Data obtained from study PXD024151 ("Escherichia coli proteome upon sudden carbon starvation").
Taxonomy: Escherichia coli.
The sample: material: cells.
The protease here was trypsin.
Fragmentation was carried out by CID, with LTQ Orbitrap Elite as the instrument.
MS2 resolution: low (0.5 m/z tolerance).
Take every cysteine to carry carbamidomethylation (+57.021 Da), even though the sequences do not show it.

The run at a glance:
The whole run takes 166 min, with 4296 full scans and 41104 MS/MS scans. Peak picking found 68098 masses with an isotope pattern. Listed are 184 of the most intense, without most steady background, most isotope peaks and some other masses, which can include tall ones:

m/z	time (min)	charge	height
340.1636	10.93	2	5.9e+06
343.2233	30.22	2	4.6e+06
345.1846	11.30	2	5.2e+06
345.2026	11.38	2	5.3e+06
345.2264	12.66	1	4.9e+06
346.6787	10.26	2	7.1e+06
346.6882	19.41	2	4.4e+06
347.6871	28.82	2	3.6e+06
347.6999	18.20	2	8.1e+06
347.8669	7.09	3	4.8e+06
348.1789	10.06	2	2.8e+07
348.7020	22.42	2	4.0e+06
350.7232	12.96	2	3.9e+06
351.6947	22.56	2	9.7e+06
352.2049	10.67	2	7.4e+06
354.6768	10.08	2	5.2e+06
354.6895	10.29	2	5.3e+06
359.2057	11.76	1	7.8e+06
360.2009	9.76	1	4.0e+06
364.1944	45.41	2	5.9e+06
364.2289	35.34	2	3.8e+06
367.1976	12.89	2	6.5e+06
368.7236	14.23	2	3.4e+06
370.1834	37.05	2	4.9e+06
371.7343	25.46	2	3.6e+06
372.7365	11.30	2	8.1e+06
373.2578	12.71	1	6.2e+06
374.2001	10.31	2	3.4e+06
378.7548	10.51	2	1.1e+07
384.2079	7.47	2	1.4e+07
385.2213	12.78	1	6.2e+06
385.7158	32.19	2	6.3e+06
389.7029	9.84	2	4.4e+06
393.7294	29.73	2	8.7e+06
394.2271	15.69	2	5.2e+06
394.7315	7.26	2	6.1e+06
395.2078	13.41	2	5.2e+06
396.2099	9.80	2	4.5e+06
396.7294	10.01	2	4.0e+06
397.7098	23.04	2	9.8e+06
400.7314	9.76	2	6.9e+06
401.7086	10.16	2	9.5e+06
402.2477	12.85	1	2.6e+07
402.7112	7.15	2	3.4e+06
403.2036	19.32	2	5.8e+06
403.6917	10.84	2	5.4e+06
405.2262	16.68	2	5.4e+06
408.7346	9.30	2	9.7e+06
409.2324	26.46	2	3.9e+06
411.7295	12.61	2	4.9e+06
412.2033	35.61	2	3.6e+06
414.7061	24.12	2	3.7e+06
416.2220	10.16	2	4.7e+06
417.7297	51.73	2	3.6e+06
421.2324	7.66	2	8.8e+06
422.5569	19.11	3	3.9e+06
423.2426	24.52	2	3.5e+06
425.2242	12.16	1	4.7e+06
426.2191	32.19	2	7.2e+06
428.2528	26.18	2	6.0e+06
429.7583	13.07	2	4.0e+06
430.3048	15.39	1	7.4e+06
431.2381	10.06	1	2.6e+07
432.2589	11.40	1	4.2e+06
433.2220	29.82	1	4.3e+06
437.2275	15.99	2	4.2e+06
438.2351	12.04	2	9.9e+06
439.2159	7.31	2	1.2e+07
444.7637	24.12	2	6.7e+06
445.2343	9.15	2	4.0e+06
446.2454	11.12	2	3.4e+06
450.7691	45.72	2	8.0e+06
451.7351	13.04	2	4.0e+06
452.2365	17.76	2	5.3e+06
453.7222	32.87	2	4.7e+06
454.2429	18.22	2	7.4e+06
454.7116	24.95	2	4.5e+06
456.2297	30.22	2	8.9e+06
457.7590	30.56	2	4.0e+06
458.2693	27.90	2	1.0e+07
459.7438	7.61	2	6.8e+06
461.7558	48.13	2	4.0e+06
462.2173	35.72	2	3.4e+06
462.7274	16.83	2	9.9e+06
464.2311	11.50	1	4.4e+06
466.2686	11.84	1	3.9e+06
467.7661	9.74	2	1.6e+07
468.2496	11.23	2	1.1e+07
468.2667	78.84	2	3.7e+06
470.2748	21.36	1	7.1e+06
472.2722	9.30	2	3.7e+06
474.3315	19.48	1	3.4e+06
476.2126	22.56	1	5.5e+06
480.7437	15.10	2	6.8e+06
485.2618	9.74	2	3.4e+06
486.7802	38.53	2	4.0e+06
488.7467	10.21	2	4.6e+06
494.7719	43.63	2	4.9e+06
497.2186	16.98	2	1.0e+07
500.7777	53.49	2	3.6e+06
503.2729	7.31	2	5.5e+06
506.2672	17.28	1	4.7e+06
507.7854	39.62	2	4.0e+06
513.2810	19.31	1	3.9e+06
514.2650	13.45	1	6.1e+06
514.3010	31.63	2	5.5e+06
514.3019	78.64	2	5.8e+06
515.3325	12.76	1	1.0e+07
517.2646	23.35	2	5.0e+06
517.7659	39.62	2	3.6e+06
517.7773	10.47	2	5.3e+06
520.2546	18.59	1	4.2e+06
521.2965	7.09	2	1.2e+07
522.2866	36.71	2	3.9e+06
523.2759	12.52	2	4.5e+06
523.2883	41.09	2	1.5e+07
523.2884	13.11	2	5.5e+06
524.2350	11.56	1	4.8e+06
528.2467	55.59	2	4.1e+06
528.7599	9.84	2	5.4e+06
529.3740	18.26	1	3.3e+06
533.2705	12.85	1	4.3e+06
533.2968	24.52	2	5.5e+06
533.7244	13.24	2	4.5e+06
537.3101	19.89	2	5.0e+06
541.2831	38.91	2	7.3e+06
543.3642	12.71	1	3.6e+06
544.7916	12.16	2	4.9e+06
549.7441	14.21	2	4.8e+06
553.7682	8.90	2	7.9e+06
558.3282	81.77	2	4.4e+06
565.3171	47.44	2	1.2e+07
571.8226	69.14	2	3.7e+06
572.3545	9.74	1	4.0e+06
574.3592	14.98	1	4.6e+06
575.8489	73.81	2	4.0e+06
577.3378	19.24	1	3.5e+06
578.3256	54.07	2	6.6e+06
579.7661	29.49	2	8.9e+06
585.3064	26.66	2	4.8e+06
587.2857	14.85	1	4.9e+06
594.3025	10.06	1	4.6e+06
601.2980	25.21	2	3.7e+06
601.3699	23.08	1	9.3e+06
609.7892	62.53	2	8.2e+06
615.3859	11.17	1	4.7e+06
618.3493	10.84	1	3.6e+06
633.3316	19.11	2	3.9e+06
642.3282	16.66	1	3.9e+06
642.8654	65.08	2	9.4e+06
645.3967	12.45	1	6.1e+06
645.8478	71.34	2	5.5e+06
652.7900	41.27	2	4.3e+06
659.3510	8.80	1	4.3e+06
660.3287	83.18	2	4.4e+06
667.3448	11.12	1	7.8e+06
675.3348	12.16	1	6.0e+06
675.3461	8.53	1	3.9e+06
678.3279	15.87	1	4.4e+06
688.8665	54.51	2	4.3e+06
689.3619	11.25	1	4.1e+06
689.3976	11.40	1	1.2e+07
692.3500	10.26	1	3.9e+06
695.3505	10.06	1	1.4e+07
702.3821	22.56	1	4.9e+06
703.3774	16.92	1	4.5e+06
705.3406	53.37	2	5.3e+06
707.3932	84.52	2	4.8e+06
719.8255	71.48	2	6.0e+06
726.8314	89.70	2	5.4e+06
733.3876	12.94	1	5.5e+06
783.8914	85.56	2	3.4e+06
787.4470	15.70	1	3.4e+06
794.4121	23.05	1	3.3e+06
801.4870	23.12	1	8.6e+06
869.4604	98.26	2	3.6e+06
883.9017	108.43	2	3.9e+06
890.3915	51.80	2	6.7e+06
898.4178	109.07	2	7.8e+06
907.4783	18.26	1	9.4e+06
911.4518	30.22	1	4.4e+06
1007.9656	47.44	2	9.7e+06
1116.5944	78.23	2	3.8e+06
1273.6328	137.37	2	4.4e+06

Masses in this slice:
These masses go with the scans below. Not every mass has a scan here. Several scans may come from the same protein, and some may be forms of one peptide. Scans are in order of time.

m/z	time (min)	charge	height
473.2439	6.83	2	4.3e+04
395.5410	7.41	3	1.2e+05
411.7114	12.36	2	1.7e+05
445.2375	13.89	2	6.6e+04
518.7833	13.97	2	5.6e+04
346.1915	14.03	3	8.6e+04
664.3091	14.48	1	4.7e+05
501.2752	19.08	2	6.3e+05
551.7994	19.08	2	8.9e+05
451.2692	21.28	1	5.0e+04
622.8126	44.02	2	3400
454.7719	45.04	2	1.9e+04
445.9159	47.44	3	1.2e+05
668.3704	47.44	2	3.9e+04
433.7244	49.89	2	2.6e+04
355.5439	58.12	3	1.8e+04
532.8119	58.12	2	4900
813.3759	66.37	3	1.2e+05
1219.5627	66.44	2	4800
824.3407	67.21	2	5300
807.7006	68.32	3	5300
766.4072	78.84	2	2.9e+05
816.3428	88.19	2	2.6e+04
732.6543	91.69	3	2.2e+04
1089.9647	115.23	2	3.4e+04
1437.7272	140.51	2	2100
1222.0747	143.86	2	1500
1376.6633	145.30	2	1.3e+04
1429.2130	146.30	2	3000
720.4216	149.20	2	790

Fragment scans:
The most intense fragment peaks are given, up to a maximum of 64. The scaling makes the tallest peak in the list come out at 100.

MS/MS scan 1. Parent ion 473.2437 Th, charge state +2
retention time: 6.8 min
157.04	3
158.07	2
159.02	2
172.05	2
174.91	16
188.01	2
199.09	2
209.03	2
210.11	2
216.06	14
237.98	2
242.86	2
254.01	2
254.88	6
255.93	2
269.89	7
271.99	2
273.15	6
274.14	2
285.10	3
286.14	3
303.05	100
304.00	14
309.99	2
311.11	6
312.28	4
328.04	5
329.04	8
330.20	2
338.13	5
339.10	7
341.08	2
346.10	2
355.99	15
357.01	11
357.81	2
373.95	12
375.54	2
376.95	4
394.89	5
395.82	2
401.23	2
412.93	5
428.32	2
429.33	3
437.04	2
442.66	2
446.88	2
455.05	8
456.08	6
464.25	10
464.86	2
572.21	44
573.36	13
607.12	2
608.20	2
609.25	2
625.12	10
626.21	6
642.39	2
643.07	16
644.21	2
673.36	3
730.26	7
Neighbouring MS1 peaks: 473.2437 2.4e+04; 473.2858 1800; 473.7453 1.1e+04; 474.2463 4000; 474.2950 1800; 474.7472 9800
What each peak is: y1 +R 174.91; y2 +K 303.05; y5 +PGD 572.21; y6 +T 673.36; y7 +G 730.26; b2 +TN 216.06; b3 +G 273.15; b4 +T 373.95; b7 +PGD 643.07; y1-H2O 157.04; y2-H2O 285.10; b2-NH3 199.09; b3-H2O 254.88; b4-H2O 355.99; b7-H2O 625.12; parent-H2O++ 464.25; y5 iso1 573.36; b7 iso1 644.21
Possible identities:
* TNGTPGDKR, 99%
Protein: GTPase Obg (obg, Q8X9K7) (or a close relative)

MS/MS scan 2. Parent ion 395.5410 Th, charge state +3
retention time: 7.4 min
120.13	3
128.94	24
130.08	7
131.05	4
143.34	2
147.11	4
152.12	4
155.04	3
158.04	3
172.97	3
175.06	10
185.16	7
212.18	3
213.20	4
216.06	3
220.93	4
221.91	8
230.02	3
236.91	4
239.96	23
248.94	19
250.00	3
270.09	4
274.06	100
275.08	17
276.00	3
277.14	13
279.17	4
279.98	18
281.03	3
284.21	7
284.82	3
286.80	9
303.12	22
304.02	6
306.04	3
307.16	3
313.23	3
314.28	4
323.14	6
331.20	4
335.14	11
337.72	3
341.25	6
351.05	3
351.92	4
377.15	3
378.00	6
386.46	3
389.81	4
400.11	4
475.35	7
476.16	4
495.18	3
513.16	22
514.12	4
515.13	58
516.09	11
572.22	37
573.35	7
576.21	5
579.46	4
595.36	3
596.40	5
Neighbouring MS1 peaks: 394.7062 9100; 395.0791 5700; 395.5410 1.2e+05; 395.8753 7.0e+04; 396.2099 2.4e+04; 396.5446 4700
Relative to scan 1, this peptide measures about 239.13 Da heavier. The peaks in common include scan 1's y1, y2 and y5.
What each peak is: y1 +R 175.06; y2 +K 303.12; y5 +PGD 572.22; y5++ 286.80; b2 +(pyro)-QK 239.96; b3 +T 341.25; y5 iso1 573.35
Possible identities:
* (pyro)-QKTNGTPGDKR, 99%
Protein: GTPase Obg (obg, Q8X9K7) (or a close relative)

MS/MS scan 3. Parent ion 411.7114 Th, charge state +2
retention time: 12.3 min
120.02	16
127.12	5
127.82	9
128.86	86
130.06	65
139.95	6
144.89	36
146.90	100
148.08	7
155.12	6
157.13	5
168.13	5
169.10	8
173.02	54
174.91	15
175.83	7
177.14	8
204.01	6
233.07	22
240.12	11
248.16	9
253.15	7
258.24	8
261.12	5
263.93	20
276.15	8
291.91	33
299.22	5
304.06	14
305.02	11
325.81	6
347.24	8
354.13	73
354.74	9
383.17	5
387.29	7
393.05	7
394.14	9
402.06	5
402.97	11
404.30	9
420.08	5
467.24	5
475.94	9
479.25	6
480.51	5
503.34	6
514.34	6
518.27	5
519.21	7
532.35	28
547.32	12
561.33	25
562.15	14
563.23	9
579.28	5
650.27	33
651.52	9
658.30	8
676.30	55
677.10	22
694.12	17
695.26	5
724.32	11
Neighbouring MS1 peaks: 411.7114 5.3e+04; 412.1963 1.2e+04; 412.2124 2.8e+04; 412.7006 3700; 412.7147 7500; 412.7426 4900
What each peak is: y1 +K 146.90; y2 +E 276.15; y3 +A 347.24; y4 +R 503.34; y5 +F 650.27; y5++ 325.81; y6++ +G 354.13; b2 +DG 173.02; b5 +FRA 547.32; b6 +E 676.30; b2-H2O 155.12; b6-H2O 658.30; a2 144.89; a3 291.91; a5 519.21; parent-H2O++ 402.97; imm. F 120.02; b6 iso1 677.10
Possible identities:
* DGFRAEK, 99%
Protein: Thioredoxin reductase (trxB, P0A9P5)

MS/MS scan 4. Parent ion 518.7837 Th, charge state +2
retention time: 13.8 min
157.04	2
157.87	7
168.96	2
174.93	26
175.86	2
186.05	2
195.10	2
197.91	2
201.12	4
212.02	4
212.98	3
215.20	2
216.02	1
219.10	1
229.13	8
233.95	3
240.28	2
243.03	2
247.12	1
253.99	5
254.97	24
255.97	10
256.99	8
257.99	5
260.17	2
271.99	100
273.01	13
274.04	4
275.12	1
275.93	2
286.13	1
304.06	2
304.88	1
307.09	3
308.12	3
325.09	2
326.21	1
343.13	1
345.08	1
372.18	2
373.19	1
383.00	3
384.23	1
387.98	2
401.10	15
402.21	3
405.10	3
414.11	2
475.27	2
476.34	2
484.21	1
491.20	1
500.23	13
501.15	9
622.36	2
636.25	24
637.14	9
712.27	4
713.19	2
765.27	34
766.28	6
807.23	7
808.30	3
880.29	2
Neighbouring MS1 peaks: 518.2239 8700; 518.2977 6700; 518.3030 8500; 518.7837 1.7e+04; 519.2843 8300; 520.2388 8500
What each peak is: y1 +R 174.93; y2 +P 271.99; y3 +E 401.10; y6 +PVD 712.27; b6 636.25; b7 +E 765.27; y2-H2O 253.99; y2-NH3 254.97; b3-H2O 307.09; b4-NH3 405.10; y3 iso1 402.21; b6 iso1 637.14; y6 iso1 713.19; b7 iso1 766.28
Possible identities:
* APRPVDEPR, 95%
Protein: ATP-dependent zinc metalloprotease FtsH (ftsH, P0AAI3)

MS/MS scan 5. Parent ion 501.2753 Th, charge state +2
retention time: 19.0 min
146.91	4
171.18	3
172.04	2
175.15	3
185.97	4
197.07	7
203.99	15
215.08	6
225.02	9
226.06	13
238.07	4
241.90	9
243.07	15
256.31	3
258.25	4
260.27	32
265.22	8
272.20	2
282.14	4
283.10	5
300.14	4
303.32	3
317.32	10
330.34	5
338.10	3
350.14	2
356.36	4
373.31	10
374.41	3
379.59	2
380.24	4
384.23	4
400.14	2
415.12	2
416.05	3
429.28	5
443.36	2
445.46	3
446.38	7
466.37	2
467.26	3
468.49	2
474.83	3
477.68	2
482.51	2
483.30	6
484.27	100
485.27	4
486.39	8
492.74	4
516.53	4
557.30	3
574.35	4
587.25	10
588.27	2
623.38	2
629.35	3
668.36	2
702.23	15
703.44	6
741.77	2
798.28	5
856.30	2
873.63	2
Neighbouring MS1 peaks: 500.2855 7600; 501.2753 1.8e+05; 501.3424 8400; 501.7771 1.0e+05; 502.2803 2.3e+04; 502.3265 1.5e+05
What each peak is: y1 +K 146.91; y2 +G 203.99; y7 587.25; y8 +D 702.23; b3 +GNK 300.14; b4 +D 415.12; b6 +AA 557.30; b9 +AAV 798.28; y2-H2O 185.97; b3-H2O 282.14; b3-NH3 283.10; y7 iso1 588.27
Possible identities:
* GNKDAAAAVGK, 99%
Protein: Large ribosomal subunit protein uL18 (rplR, P0C020)

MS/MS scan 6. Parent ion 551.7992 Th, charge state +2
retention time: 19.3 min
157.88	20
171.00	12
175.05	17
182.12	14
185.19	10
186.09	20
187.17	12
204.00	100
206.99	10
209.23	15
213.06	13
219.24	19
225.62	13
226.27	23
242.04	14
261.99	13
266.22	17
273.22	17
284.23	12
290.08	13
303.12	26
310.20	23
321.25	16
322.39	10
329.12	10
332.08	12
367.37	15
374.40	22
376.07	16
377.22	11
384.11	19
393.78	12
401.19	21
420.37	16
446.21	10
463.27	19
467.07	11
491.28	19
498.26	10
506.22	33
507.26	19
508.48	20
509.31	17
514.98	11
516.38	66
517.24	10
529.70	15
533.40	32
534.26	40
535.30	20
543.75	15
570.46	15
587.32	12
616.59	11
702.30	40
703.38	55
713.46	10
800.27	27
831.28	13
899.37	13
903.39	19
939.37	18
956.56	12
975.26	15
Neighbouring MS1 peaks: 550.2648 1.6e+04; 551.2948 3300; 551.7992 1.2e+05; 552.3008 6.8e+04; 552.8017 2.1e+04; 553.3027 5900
Compared with scan 5, the neutral mass is about 101.05 Da heavier. The two peak together, so the shorter may have broken off the longer in the ion source. Recurring here: scan 5's y2 and y8. Moved by the same mass: scan 5's b3 to 401.19 (b4 here), b9 to 899.37 (b10 here).
What each peak is: y2 +GK 204.00; y3 +V 303.12; y6 +AAA 516.38; y8 +DA 702.30; b3 +TGN 273.22; b4 +K 401.19; b9 800.27; b10 +V 899.37; b11 +G 956.56; y2-H2O 186.09; b4-NH3 384.11; b5-H2O 498.26; b11-NH3 939.37; y7 or b6 587.32; y6 iso1 517.24
Possible identities:
* TGNKDAAAAVGK, 99%
Protein: Large ribosomal subunit protein uL18 (rplR, P0C020)

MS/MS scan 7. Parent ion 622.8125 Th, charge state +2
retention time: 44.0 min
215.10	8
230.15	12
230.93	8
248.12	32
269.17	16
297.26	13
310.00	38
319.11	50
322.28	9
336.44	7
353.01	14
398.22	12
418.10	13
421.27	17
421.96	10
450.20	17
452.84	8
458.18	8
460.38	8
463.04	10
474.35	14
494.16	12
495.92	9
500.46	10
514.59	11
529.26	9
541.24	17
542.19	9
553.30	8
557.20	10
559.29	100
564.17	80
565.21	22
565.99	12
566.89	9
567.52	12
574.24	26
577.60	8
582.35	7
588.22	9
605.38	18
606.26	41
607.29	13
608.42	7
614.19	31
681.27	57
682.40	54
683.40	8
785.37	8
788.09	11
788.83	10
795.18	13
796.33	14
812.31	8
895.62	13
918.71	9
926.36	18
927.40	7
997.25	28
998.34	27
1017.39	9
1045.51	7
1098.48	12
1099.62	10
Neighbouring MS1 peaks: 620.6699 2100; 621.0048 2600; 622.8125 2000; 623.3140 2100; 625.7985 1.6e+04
What each peak is: y2 +TK 248.12; y3 +A 319.11; y4 +M 450.20; y5 +N 564.17; b6 681.27; b7 +N 795.18; b8 +M 926.36; b9 +A 997.25; b10 +T 1098.48; y2-H2O 230.15; a3 269.17; y5 iso1 565.21; b8 iso1 927.40; b10 iso1 1099.62
Possible identities:
* AN(-nh3)QRLDNMATK, 60%
* ANQ(-nh3)RLDNMATK, 15%
* other, 25%
Protein: Major outer membrane lipoprotein Lpp (lpp, P69778), if the peptide is right

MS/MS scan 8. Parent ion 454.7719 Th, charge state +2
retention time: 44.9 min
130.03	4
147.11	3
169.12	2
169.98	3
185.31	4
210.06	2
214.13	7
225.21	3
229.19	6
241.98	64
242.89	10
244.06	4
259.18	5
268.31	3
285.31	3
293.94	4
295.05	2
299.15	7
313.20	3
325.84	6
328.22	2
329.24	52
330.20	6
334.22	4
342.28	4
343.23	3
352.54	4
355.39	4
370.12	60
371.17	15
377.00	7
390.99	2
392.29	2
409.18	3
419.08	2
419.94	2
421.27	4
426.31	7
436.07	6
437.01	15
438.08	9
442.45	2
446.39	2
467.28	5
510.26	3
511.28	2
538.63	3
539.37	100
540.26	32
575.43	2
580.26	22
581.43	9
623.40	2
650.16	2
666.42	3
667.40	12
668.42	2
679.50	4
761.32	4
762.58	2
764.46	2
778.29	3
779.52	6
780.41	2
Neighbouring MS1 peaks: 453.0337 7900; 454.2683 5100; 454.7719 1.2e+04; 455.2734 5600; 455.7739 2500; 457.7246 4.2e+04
What each peak is: y3 +PGR 329.24; y5 +PI 539.37; y6 +Q 667.40; b3 +AGI 241.98; b4 +Q 370.12; b5 +P 467.28; b6 +I 580.26; b4 iso1 371.17; y5 iso1 540.26; b6 iso1 581.43; y6 iso1 668.42
Possible identities:
* AGIQPIPGR, 99%
Protein: C4-dicarboxylic acid transporter DauA (dauA, P0AFR3)

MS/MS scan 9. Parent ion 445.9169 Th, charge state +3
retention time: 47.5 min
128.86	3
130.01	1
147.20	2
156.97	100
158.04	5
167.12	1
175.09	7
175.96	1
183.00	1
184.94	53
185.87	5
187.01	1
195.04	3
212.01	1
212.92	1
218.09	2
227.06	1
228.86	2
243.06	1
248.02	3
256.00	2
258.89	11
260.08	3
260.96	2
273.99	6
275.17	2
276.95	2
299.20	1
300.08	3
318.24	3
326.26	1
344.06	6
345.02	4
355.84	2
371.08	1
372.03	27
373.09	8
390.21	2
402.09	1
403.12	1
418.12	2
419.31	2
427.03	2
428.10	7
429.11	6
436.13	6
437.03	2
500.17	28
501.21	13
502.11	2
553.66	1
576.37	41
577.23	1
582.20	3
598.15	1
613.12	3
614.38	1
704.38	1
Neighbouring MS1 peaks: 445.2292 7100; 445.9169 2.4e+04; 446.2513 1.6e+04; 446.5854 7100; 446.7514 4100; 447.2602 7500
What each peak is: y3 +GNK 318.24; y5 +YT 582.20; y10++ 576.37; b2 +AI 184.94; b3 +A 256.00; y3-H2O 300.08; a2 156.97
Possible identities:
* AIAEQLKYTGNK, 99%
Protein: Large ribosomal subunit protein uL18 (rplR, P0C020)

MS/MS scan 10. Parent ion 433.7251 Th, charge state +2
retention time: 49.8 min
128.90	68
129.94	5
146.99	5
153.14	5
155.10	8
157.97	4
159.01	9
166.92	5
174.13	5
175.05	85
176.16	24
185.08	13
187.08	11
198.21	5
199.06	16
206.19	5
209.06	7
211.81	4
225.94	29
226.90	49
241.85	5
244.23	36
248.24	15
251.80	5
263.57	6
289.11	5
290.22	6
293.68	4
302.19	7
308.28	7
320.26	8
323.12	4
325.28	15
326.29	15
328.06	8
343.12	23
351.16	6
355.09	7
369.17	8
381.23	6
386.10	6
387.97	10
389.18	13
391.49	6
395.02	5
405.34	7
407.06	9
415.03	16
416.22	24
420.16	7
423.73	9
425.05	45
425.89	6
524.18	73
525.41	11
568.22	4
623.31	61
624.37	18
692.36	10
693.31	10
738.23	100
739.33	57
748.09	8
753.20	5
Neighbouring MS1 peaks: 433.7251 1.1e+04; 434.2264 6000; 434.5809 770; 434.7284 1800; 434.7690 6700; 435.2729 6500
What each peak is: y1 +R 175.05; y2 +D 290.22; y4 +SF 524.18; y5 +V 623.31; y6 +D 738.23; b2 +KD 244.23; b3 +V 343.12; b6 +SFD 692.36; y1-NH3 157.97; y3-NH3 420.16; parent-H2O++ 425.05; y5 iso1 624.37; y6 iso1 739.33
Possible identities:
* KDVSFDR, 98%
Protein: Large ribosomal subunit protein uL18 (rplR, P0C020)

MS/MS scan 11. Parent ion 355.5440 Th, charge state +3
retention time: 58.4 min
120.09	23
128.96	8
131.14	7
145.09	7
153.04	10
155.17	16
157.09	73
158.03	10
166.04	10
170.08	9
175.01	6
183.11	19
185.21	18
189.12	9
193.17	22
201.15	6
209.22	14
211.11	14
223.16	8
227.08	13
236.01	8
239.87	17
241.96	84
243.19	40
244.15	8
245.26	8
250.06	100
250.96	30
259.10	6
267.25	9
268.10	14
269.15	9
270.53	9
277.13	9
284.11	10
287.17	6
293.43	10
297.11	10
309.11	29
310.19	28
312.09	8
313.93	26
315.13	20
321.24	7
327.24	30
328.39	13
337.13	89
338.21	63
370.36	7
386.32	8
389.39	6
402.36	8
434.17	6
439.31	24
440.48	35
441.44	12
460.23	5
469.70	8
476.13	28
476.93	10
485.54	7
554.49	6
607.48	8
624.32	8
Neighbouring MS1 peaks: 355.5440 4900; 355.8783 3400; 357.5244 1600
What each peak is: y1 +R 175.01; y3 +DV 389.39; b2 +(pyro)-QV 211.11; y1-H2O 157.09; b2-H2O 193.17; a2 183.11
Possible identities:
* (pyro)-QVVVGLPDVR, 90%
Protein: ATP-dependent zinc metalloprotease FtsH (ftsH, P0AAI3)

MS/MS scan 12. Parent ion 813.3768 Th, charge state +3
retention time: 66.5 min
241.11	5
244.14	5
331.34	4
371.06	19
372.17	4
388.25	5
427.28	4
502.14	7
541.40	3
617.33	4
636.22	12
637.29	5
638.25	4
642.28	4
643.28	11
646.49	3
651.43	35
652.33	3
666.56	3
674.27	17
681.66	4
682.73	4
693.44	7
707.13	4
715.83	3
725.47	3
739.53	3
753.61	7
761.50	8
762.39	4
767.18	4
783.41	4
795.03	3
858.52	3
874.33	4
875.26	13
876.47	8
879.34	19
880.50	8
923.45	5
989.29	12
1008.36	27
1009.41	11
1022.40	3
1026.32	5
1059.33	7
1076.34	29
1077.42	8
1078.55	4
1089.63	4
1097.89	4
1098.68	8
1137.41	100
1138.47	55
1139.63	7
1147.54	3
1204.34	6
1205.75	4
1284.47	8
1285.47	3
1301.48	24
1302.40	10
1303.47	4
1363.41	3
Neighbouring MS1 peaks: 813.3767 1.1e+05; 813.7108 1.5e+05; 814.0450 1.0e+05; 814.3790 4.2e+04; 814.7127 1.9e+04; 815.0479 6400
What each peak is: y2 +PK 244.14; y4 +GS 388.25; y5 +N 502.14; y7 +GD 674.27; y9 +NS 875.26; y10 +N 989.29; y11 +S 1076.34; y13 +GA 1204.34; y14 +P 1301.48; y14++ 651.43; y15++ +E 715.83; b3 +DVR 371.06; b6 +PPA 636.22; b8 +GW 879.34; b9 +E 1008.36; b10 +E 1137.41; b13++ +PGA 681.66; b14++ +S 725.47; b22++ 1097.89; y11-NH3 1059.33; y14-NH3 1284.47; b3 iso1 372.17; b8 iso1 880.50; b9 iso1 1009.41; y11 iso1 1077.42; b10 iso1 1138.47; y14-NH3 iso1 1285.47; y14 iso1 1302.40
Possible identities:
* DVRPPAGWEEPGASNNSGDNGSPK, 99%
Protein: ATP-dependent zinc metalloprotease FtsH (ftsH, P0AAI3)

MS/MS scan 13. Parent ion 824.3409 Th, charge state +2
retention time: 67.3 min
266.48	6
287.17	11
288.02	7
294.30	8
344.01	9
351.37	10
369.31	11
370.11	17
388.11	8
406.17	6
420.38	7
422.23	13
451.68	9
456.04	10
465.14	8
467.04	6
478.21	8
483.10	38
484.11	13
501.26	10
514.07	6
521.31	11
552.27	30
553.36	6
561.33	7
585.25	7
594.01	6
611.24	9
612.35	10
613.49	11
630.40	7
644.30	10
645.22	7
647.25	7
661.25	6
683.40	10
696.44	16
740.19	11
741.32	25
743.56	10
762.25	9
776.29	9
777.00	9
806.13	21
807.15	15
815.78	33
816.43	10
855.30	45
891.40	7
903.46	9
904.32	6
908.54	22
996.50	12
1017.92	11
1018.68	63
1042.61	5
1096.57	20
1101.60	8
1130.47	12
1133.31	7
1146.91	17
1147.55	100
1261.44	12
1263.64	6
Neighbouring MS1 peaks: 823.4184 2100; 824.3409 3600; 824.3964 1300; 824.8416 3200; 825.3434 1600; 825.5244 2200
What each peak is: y4 552.27; y5 +M 683.40; y6 +G 740.19; y7 +D 855.30; y8 +Y 1018.68; y9 +E 1147.55; b3 +DGN 287.17; b4 +T 388.11; b5 +I 501.26; b6 +E 630.40; b8 +YD 908.54; b10 +GM 1096.57; y9-NH3 1130.47; b4-H2O 370.11; b5-H2O 483.10; b6-H2O 612.35; b6-NH3 613.49; b7-NH3 776.29; b8-NH3 891.40; parent-H2O++ 815.78; b5-H2O iso1 484.11; y4 iso1 553.36
Possible identities:
* DGNTIEYDGMTM(ox)ER, 98%
Protein: Uncharacterized lipoprotein YedD (yedD, P31063)

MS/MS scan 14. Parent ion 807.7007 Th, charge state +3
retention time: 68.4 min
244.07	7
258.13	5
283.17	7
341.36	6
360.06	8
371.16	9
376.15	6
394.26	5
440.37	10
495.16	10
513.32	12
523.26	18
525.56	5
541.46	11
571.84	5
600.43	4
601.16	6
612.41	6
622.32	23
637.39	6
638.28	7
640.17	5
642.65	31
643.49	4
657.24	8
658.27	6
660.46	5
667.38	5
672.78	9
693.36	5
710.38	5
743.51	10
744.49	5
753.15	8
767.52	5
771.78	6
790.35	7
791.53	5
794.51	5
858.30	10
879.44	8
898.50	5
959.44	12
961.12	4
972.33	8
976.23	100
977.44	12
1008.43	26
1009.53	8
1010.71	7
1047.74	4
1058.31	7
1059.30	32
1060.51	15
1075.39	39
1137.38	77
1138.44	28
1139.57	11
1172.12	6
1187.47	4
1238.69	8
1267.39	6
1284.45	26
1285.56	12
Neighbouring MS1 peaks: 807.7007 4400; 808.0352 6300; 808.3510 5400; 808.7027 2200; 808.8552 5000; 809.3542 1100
Compared with scan 12, this peptide measures about 17.03 Da lighter. Shared peaks include scan 12's b3, b8, b9, b10 and y2. Moved by the same mass: scan 12's y7 to 657.24, y9 to 858.30, y10 to 972.33, y11 to 1059.30, y13 to 1187.47.
What each peak is: y2 +PK 244.07; y7 657.24; y9 +NS 858.30; y10 +N 972.33; y11 +S 1059.30; y13 +GA 1187.47; y14 +P 1284.45; y14++ 642.65; y16++ +EE 771.78; b3 +DVR 371.16; b5++ +PP 283.17; b7 +AG 693.36; b8 +W 879.44; b8++ 440.37; b9 +E 1008.43; b10 +E 1137.38; y7-NH3 640.17; b13-H2O++ 672.78; b9 iso1 1009.53; b10 iso1 1138.44; y14 iso1 1285.56
Possible identities:
* DVRPPAGWEEPGASNNSGDN(-nh3)GSPK, 65%
* other, 35%
Protein: ATP-dependent zinc metalloprotease FtsH (ftsH, P0AAI3), if the peptide is right

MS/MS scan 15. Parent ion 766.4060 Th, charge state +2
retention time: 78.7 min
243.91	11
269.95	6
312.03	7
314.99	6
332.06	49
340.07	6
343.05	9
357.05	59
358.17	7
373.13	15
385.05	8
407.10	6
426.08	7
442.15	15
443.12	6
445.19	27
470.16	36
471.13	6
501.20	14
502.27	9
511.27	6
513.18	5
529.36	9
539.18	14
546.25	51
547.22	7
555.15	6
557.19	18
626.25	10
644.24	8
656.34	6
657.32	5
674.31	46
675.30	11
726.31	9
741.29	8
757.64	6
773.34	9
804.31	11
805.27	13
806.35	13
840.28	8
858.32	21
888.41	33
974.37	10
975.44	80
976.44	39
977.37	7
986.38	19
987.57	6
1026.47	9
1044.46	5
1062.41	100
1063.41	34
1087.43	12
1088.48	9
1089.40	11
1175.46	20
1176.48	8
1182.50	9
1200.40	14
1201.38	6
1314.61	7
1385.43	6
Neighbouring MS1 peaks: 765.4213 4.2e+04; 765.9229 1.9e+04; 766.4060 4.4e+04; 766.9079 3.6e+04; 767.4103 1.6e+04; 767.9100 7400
What each peak is: y3 +NAK 332.06; y4 +L 445.19; y5 +T 546.25; y6 +Q 674.31; y7 +V 773.34; y8 +D 888.41; y9 +S 975.44; y10 +S 1062.41; y11 +L 1175.46; b3 +IDQ 357.05; b4 +L 470.16; b5 +S 557.19; b6 +S 644.24; b8 +DV 858.32; b9 +Q 986.38; b10 +T 1087.43; b11 +L 1200.40; b12 +N 1314.61; y3-NH3 314.99; y6-H2O 656.34; y10-H2O 1044.46; b3-NH3 340.07; b5-H2O 539.18; b6-H2O 626.25; b7-H2O 741.29; b8-H2O 840.28; b11-H2O 1182.50; a4 442.15; b3 iso1 358.17; b4 iso1 471.13; y5 iso1 547.22; y6 iso1 675.30; y9 iso1 976.44; b9 iso1 987.57; y10 iso1 1063.41; b10 iso1 1088.48; y11 iso1 1176.48; b11 iso1 1201.38
Possible identities:
* IDQLSSDVQTLNAK, 99%
Protein: Major outer membrane lipoprotein Lpp (lpp, P69778)

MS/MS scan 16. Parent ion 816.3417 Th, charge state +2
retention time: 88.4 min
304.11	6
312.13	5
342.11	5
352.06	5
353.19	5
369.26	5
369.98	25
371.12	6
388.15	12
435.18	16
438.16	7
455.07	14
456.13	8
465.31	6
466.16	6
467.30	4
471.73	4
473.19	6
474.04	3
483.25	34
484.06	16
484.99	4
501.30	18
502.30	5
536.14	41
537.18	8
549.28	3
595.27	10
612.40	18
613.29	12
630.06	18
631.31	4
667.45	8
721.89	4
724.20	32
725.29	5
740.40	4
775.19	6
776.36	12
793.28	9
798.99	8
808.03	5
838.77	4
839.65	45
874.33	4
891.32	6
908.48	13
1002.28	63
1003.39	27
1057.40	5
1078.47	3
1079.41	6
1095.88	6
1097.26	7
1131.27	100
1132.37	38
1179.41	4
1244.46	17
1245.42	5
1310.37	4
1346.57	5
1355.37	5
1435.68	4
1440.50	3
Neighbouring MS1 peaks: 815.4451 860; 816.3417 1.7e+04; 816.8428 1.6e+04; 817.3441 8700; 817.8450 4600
Compared with scan 13, the neutral mass is about 16.00 Da lighter. Shared peaks include scan 13's b4, b5, b6 and b8. Shifted by that mass: that scan's y4 to 536.14, y5 to 667.45, y6 to 724.20, y7 to 839.65, y8 to 1002.28.
What each peak is: y2 +ER 304.11; y3 +M 435.18; y4 +T 536.14; y5 +M 667.45; y6 +G 724.20; y7 +D 839.65; y8 +Y 1002.28; y9 +E 1131.27; y10 +I 1244.46; b4 388.15; b5 +I 501.30; b6 +E 630.06; b7 +Y 793.28; b8 +D 908.48; b4-H2O 369.98; b5-H2O 483.25; b6-H2O 612.40; b7-H2O 775.19; b7-NH3 776.36; b8-NH3 891.32; b10-H2O 1078.47; b10-NH3 1079.41; b11-H2O 1179.41; b12-H2O 1310.37; b13-NH3 1440.50; a5 473.19; b5 iso1 502.30; y4 iso1 537.18; y6 iso1 725.29; y8 iso1 1003.39; y9 iso1 1132.37; y10 iso1 1245.42
Possible identities:
* DGNTIEYDGMTMER, 99%
Protein: Uncharacterized lipoprotein YedD (yedD, P31063)

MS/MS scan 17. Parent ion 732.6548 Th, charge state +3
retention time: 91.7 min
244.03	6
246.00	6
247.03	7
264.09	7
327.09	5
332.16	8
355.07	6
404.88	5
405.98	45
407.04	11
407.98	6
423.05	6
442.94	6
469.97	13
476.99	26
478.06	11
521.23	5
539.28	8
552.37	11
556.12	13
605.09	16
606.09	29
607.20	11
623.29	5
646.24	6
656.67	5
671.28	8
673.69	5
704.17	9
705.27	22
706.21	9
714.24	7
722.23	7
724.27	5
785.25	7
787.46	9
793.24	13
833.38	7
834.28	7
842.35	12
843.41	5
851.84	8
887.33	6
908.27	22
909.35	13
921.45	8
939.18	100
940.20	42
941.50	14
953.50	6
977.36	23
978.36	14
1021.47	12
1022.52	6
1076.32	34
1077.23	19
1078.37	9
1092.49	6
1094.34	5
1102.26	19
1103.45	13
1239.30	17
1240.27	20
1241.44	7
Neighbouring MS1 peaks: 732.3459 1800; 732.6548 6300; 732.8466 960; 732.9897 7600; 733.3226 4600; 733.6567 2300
What each peak is: y6 785.25; y7 +G 842.35; y8 +P 939.18; y9 +Y 1102.26; y14++ 787.46; y15++ +E 851.84; y16++ +A 887.33; b3 +QYM 423.05; b5 +AE 623.29; b6 +V 722.23; b10 1094.34; b3-NH3 405.98; b4-NH3 476.99; b5-H2O 605.09; b5-NH3 606.09; b6-H2O 704.17; b6-NH3 705.27; b10-H2O 1076.32; b11-H2O 1239.30; y8++ or b8++ 469.97; b3-NH3 iso1 407.04; b4-NH3 iso1 478.06; b5-NH3 iso1 607.20; y7 iso1 843.41; y8 iso1 940.20; b10-H2O iso1 1077.23; y9 iso1 1103.45
Possible identities:
* QYMAEVESGVYPGEEHSFH, 99%
Protein: 3-methyl-2-oxobutanoate hydroxymethyltransferase (panB, P31057)

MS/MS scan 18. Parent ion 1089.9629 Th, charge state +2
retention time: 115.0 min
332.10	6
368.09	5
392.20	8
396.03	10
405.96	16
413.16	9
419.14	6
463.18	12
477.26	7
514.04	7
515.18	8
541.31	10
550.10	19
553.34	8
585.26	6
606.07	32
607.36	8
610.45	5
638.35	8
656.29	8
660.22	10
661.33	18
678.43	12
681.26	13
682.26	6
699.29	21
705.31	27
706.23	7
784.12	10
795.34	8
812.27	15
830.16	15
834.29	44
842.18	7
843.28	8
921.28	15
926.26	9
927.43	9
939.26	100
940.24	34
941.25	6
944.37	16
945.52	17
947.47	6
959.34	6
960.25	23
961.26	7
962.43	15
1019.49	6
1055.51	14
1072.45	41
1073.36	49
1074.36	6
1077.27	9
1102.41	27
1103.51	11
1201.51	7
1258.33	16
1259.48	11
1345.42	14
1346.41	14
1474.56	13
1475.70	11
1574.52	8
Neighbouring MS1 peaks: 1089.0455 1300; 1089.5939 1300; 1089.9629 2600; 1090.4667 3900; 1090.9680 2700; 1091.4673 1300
Relative to scan 17, the neutral mass is about 17.03 Da lighter. The peaks in common include that scan's y7, y8 and y9. Shifted by that mass: scan 17's b3 to 405.96, b5 to 606.07, b6 to 705.31, b10 to 1077.27.
What each peak is: y5 656.29; y7 +GE 842.18; y8 +P 939.26; y9 +Y 1102.41; y10 +V 1201.51; y11 +G 1258.33; y12 +S 1345.42; y13 +E 1474.56; b3 +(pyro)-QYM 405.96; b4 +A 477.26; b5 +E 606.07; b6 +V 705.31; b7 +E 834.29; b8 +S 921.28; b10 +GV 1077.27; b9-H2O 960.25; b6 iso1 706.23; y8 iso1 940.24; y9 iso1 1103.51; y11 iso1 1259.48; y12 iso1 1346.41; y13 iso1 1475.70
Possible identities:
* (pyro)-QYMAEVESGVYPGEEHSFH, 99%
Protein: 3-methyl-2-oxobutanoate hydroxymethyltransferase (panB, P31057)

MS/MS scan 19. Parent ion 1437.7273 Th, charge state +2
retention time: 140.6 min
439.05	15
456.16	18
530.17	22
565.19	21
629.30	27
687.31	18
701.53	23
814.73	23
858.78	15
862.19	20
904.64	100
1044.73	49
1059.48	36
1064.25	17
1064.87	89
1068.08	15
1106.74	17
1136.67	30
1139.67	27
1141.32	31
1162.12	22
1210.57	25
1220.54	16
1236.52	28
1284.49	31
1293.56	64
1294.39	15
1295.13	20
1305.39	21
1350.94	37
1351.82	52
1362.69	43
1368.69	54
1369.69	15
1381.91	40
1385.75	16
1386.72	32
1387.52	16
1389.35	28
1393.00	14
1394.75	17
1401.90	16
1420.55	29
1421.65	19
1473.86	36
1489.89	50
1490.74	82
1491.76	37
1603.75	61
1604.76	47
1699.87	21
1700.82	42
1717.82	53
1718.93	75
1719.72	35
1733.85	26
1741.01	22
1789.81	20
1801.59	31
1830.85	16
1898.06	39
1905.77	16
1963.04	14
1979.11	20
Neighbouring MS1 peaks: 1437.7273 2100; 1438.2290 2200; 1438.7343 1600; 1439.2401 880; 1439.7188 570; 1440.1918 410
What each peak is: y5 629.30; y8 +GFA 904.64; y9 +C 1064.87; y11 +TA 1236.52; y12 +G 1293.56; y13 +V 1393.00; y14 +P 1489.89; y15 +N 1603.75; y16 +N 1717.82; y17 +I 1830.85; b10 1044.73; b13 +INN 1385.75; y16-H2O 1699.87; b11-H2O 1139.67; y12 iso1 1294.39; y15 iso1 1604.76
Possible identities:
* QAELPASAEFINNPVGTACGFAVQLNR, 90%
Protein: NMN amidohydrolase-like protein YfaY (yfaY, P77808)

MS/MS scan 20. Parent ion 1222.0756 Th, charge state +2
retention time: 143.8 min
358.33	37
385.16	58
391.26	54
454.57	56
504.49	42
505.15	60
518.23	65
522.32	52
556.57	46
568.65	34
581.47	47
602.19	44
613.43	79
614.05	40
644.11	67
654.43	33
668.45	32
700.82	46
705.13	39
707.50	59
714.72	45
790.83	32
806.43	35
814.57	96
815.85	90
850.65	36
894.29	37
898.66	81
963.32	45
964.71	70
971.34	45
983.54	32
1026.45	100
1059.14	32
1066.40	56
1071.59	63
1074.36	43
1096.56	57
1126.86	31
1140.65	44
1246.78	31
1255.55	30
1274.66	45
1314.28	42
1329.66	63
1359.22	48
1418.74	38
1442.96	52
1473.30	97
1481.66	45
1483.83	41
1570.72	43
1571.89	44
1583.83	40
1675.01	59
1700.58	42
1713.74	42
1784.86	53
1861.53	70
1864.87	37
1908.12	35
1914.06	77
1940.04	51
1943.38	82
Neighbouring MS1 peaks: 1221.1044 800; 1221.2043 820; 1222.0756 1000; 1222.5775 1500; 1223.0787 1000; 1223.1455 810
What each peak is: y3 +PLE 358.33; y4 +M(ox) 505.15; y7 +PLV 814.57; y9 +PD 1026.45; b8 963.32
Possible identities:
* ICNELGFEYQYPDPLVM(ox)PLE, 90%
Protein: Protein YeeZ (yeeZ, P0AD13)

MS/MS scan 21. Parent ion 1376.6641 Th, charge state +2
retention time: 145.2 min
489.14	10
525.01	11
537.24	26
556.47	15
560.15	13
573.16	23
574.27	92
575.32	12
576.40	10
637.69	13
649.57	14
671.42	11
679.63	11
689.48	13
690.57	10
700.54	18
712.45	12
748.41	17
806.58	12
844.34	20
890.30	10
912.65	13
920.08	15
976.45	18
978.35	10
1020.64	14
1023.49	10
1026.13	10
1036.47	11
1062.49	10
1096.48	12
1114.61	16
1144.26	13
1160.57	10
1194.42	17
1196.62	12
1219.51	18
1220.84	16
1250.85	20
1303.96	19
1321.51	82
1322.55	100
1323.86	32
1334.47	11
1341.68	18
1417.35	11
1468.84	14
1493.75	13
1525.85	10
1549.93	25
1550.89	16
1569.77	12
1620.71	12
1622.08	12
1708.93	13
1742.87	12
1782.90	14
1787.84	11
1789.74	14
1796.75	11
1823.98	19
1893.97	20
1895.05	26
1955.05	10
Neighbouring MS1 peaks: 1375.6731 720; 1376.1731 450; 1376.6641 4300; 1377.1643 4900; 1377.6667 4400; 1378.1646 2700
What each peak is: y6 574.27; y7 +D 689.48; y11 1250.85; y14 +LDA 1549.93; y15 +A 1620.71; y19++ 1020.64; b18 1787.84; y7-H2O 671.42; b6-H2O 537.24; b12-H2O 1114.61; y12 or y26++ 1321.51; y6 iso1 575.32; y14 iso1 1550.89
Possible identities:
* (pyro)-QAITSAGTGCMAALDAERYLDGLADAK, 90%
Protein: Thioredoxin reductase (trxB, P0A9P5)

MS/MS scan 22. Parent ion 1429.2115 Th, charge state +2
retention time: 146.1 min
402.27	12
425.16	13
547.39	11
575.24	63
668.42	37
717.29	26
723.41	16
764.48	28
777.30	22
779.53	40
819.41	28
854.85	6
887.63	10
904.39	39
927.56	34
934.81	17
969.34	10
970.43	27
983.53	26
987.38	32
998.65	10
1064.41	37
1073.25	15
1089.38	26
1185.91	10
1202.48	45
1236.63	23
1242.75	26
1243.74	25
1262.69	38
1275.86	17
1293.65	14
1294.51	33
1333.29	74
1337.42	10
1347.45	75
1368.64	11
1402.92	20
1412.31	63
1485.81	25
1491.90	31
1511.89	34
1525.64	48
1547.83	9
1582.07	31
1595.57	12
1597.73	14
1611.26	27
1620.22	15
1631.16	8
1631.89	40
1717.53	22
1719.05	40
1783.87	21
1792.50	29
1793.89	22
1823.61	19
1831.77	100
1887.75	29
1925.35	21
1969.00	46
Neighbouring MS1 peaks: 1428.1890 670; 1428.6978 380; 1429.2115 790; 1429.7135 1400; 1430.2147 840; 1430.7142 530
Relative to scan 19, the neutral mass is about 17.03 Da lighter. Shared peaks include scan 19's y8, y9 and y12. Moved by the same mass: scan 19's b13 to 1368.64.
What each peak is: y3 +LNR 402.27; y8 904.39; y9 +C 1064.41; y12 +GTA 1293.65; b4 425.16; b13 1368.64; b18 1793.89; b6-H2O 575.24; b15-NH3 1547.83; a8 723.41; y11 or b12-H2O 1236.63
Possible identities:
* (pyro)-QAELPASAEFINNPVGTACGFAVQLNR, 90%
Protein: NMN amidohydrolase-like protein YfaY (yfaY, P77808)

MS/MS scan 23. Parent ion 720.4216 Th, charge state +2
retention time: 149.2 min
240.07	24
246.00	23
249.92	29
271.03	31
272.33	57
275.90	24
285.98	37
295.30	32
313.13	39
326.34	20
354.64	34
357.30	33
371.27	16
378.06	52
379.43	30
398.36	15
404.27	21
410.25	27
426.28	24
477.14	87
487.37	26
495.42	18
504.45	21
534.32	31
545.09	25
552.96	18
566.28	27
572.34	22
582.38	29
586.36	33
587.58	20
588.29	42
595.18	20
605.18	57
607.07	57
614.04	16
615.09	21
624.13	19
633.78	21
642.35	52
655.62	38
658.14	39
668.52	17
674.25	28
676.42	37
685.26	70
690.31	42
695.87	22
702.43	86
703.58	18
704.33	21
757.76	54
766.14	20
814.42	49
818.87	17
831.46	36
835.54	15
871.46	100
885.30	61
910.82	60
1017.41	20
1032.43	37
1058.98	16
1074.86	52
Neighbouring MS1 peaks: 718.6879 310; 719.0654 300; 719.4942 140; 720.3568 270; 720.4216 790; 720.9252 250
What each peak is: none made
Possible identities: unknown

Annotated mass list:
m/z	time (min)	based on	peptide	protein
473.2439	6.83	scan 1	TNGTPGDKR	obg (or a close relative)
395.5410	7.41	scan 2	(pyro)-QKTNGTPGDKR	obg (or a close relative)
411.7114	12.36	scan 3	DGFRAEK	trxB
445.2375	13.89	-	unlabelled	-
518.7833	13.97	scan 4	APRPVDEPR	ftsH
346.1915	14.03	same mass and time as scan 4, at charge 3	APRPVDEPR	ftsH
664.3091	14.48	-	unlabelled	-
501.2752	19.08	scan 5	GNKDAAAAVGK	rplR
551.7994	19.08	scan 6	TGNKDAAAAVGK	rplR
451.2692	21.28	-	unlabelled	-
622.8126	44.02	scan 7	AN(-nh3)QRLDNMATK (uncertain)	lpp, if the peptide is right
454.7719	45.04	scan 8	AGIQPIPGR	dauA
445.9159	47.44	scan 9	AIAEQLKYTGNK	rplR
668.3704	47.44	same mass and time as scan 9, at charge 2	AIAEQLKYTGNK	rplR
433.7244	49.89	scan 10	KDVSFDR	rplR
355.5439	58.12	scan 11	(pyro)-QVVVGLPDVR	ftsH
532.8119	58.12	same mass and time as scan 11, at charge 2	(pyro)-QVVVGLPDVR	ftsH
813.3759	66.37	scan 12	DVRPPAGWEEPGASNNSGDNGSPK	ftsH
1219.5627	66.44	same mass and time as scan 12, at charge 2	DVRPPAGWEEPGASNNSGDNGSPK	ftsH
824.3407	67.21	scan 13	DGNTIEYDGMTM(ox)ER	yedD
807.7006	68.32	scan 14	DVRPPAGWEEPGASNNSGDN(-nh3)GSPK (uncertain)	ftsH, if the peptide is right
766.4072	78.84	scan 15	IDQLSSDVQTLNAK	lpp
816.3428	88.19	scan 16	DGNTIEYDGMTMER	yedD
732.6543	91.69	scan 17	QYMAEVESGVYPGEEHSFH	panB
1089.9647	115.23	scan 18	(pyro)-QYMAEVESGVYPGEEHSFH	panB
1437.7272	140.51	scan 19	QAELPASAEFINNPVGTACGFAVQLNR	yfaY
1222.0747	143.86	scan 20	ICNELGFEYQYPDPLVM(ox)PLE	yeeZ
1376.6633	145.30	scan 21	(pyro)-QAITSAGTGCMAALDAERYLDGLADAK	trxB
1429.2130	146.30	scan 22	(pyro)-QAELPASAEFINNPVGTACGFAVQLNR	yfaY
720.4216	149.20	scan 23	unlabelled	-

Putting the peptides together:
- Scans 1 and 2: 2 peptides of GTPase Obg (obg, Q8X9K7). These scans cover residues 140-150 of its 390 residues. Each could also come from a close relative.
- Scans 3 and 21: 2 peptides of Thioredoxin reductase (trxB, P0A9P5). These scans cover residues 179-185 and 295-321 of its 321 residues.
- Scans 4, 11 and 12: 3 peptides of ATP-dependent zinc metalloprotease FtsH (ftsH, P0AAI3). These scans cover residues 316-325 and 597-629 of its 644 residues. Scan 14 may belong here too.
- Scans 5, 6, 9 and 10: 4 peptides of Large ribosomal subunit protein uL18 (rplR, P0C020). These scans cover residues 57-76 and 88-94 of its 117 residues.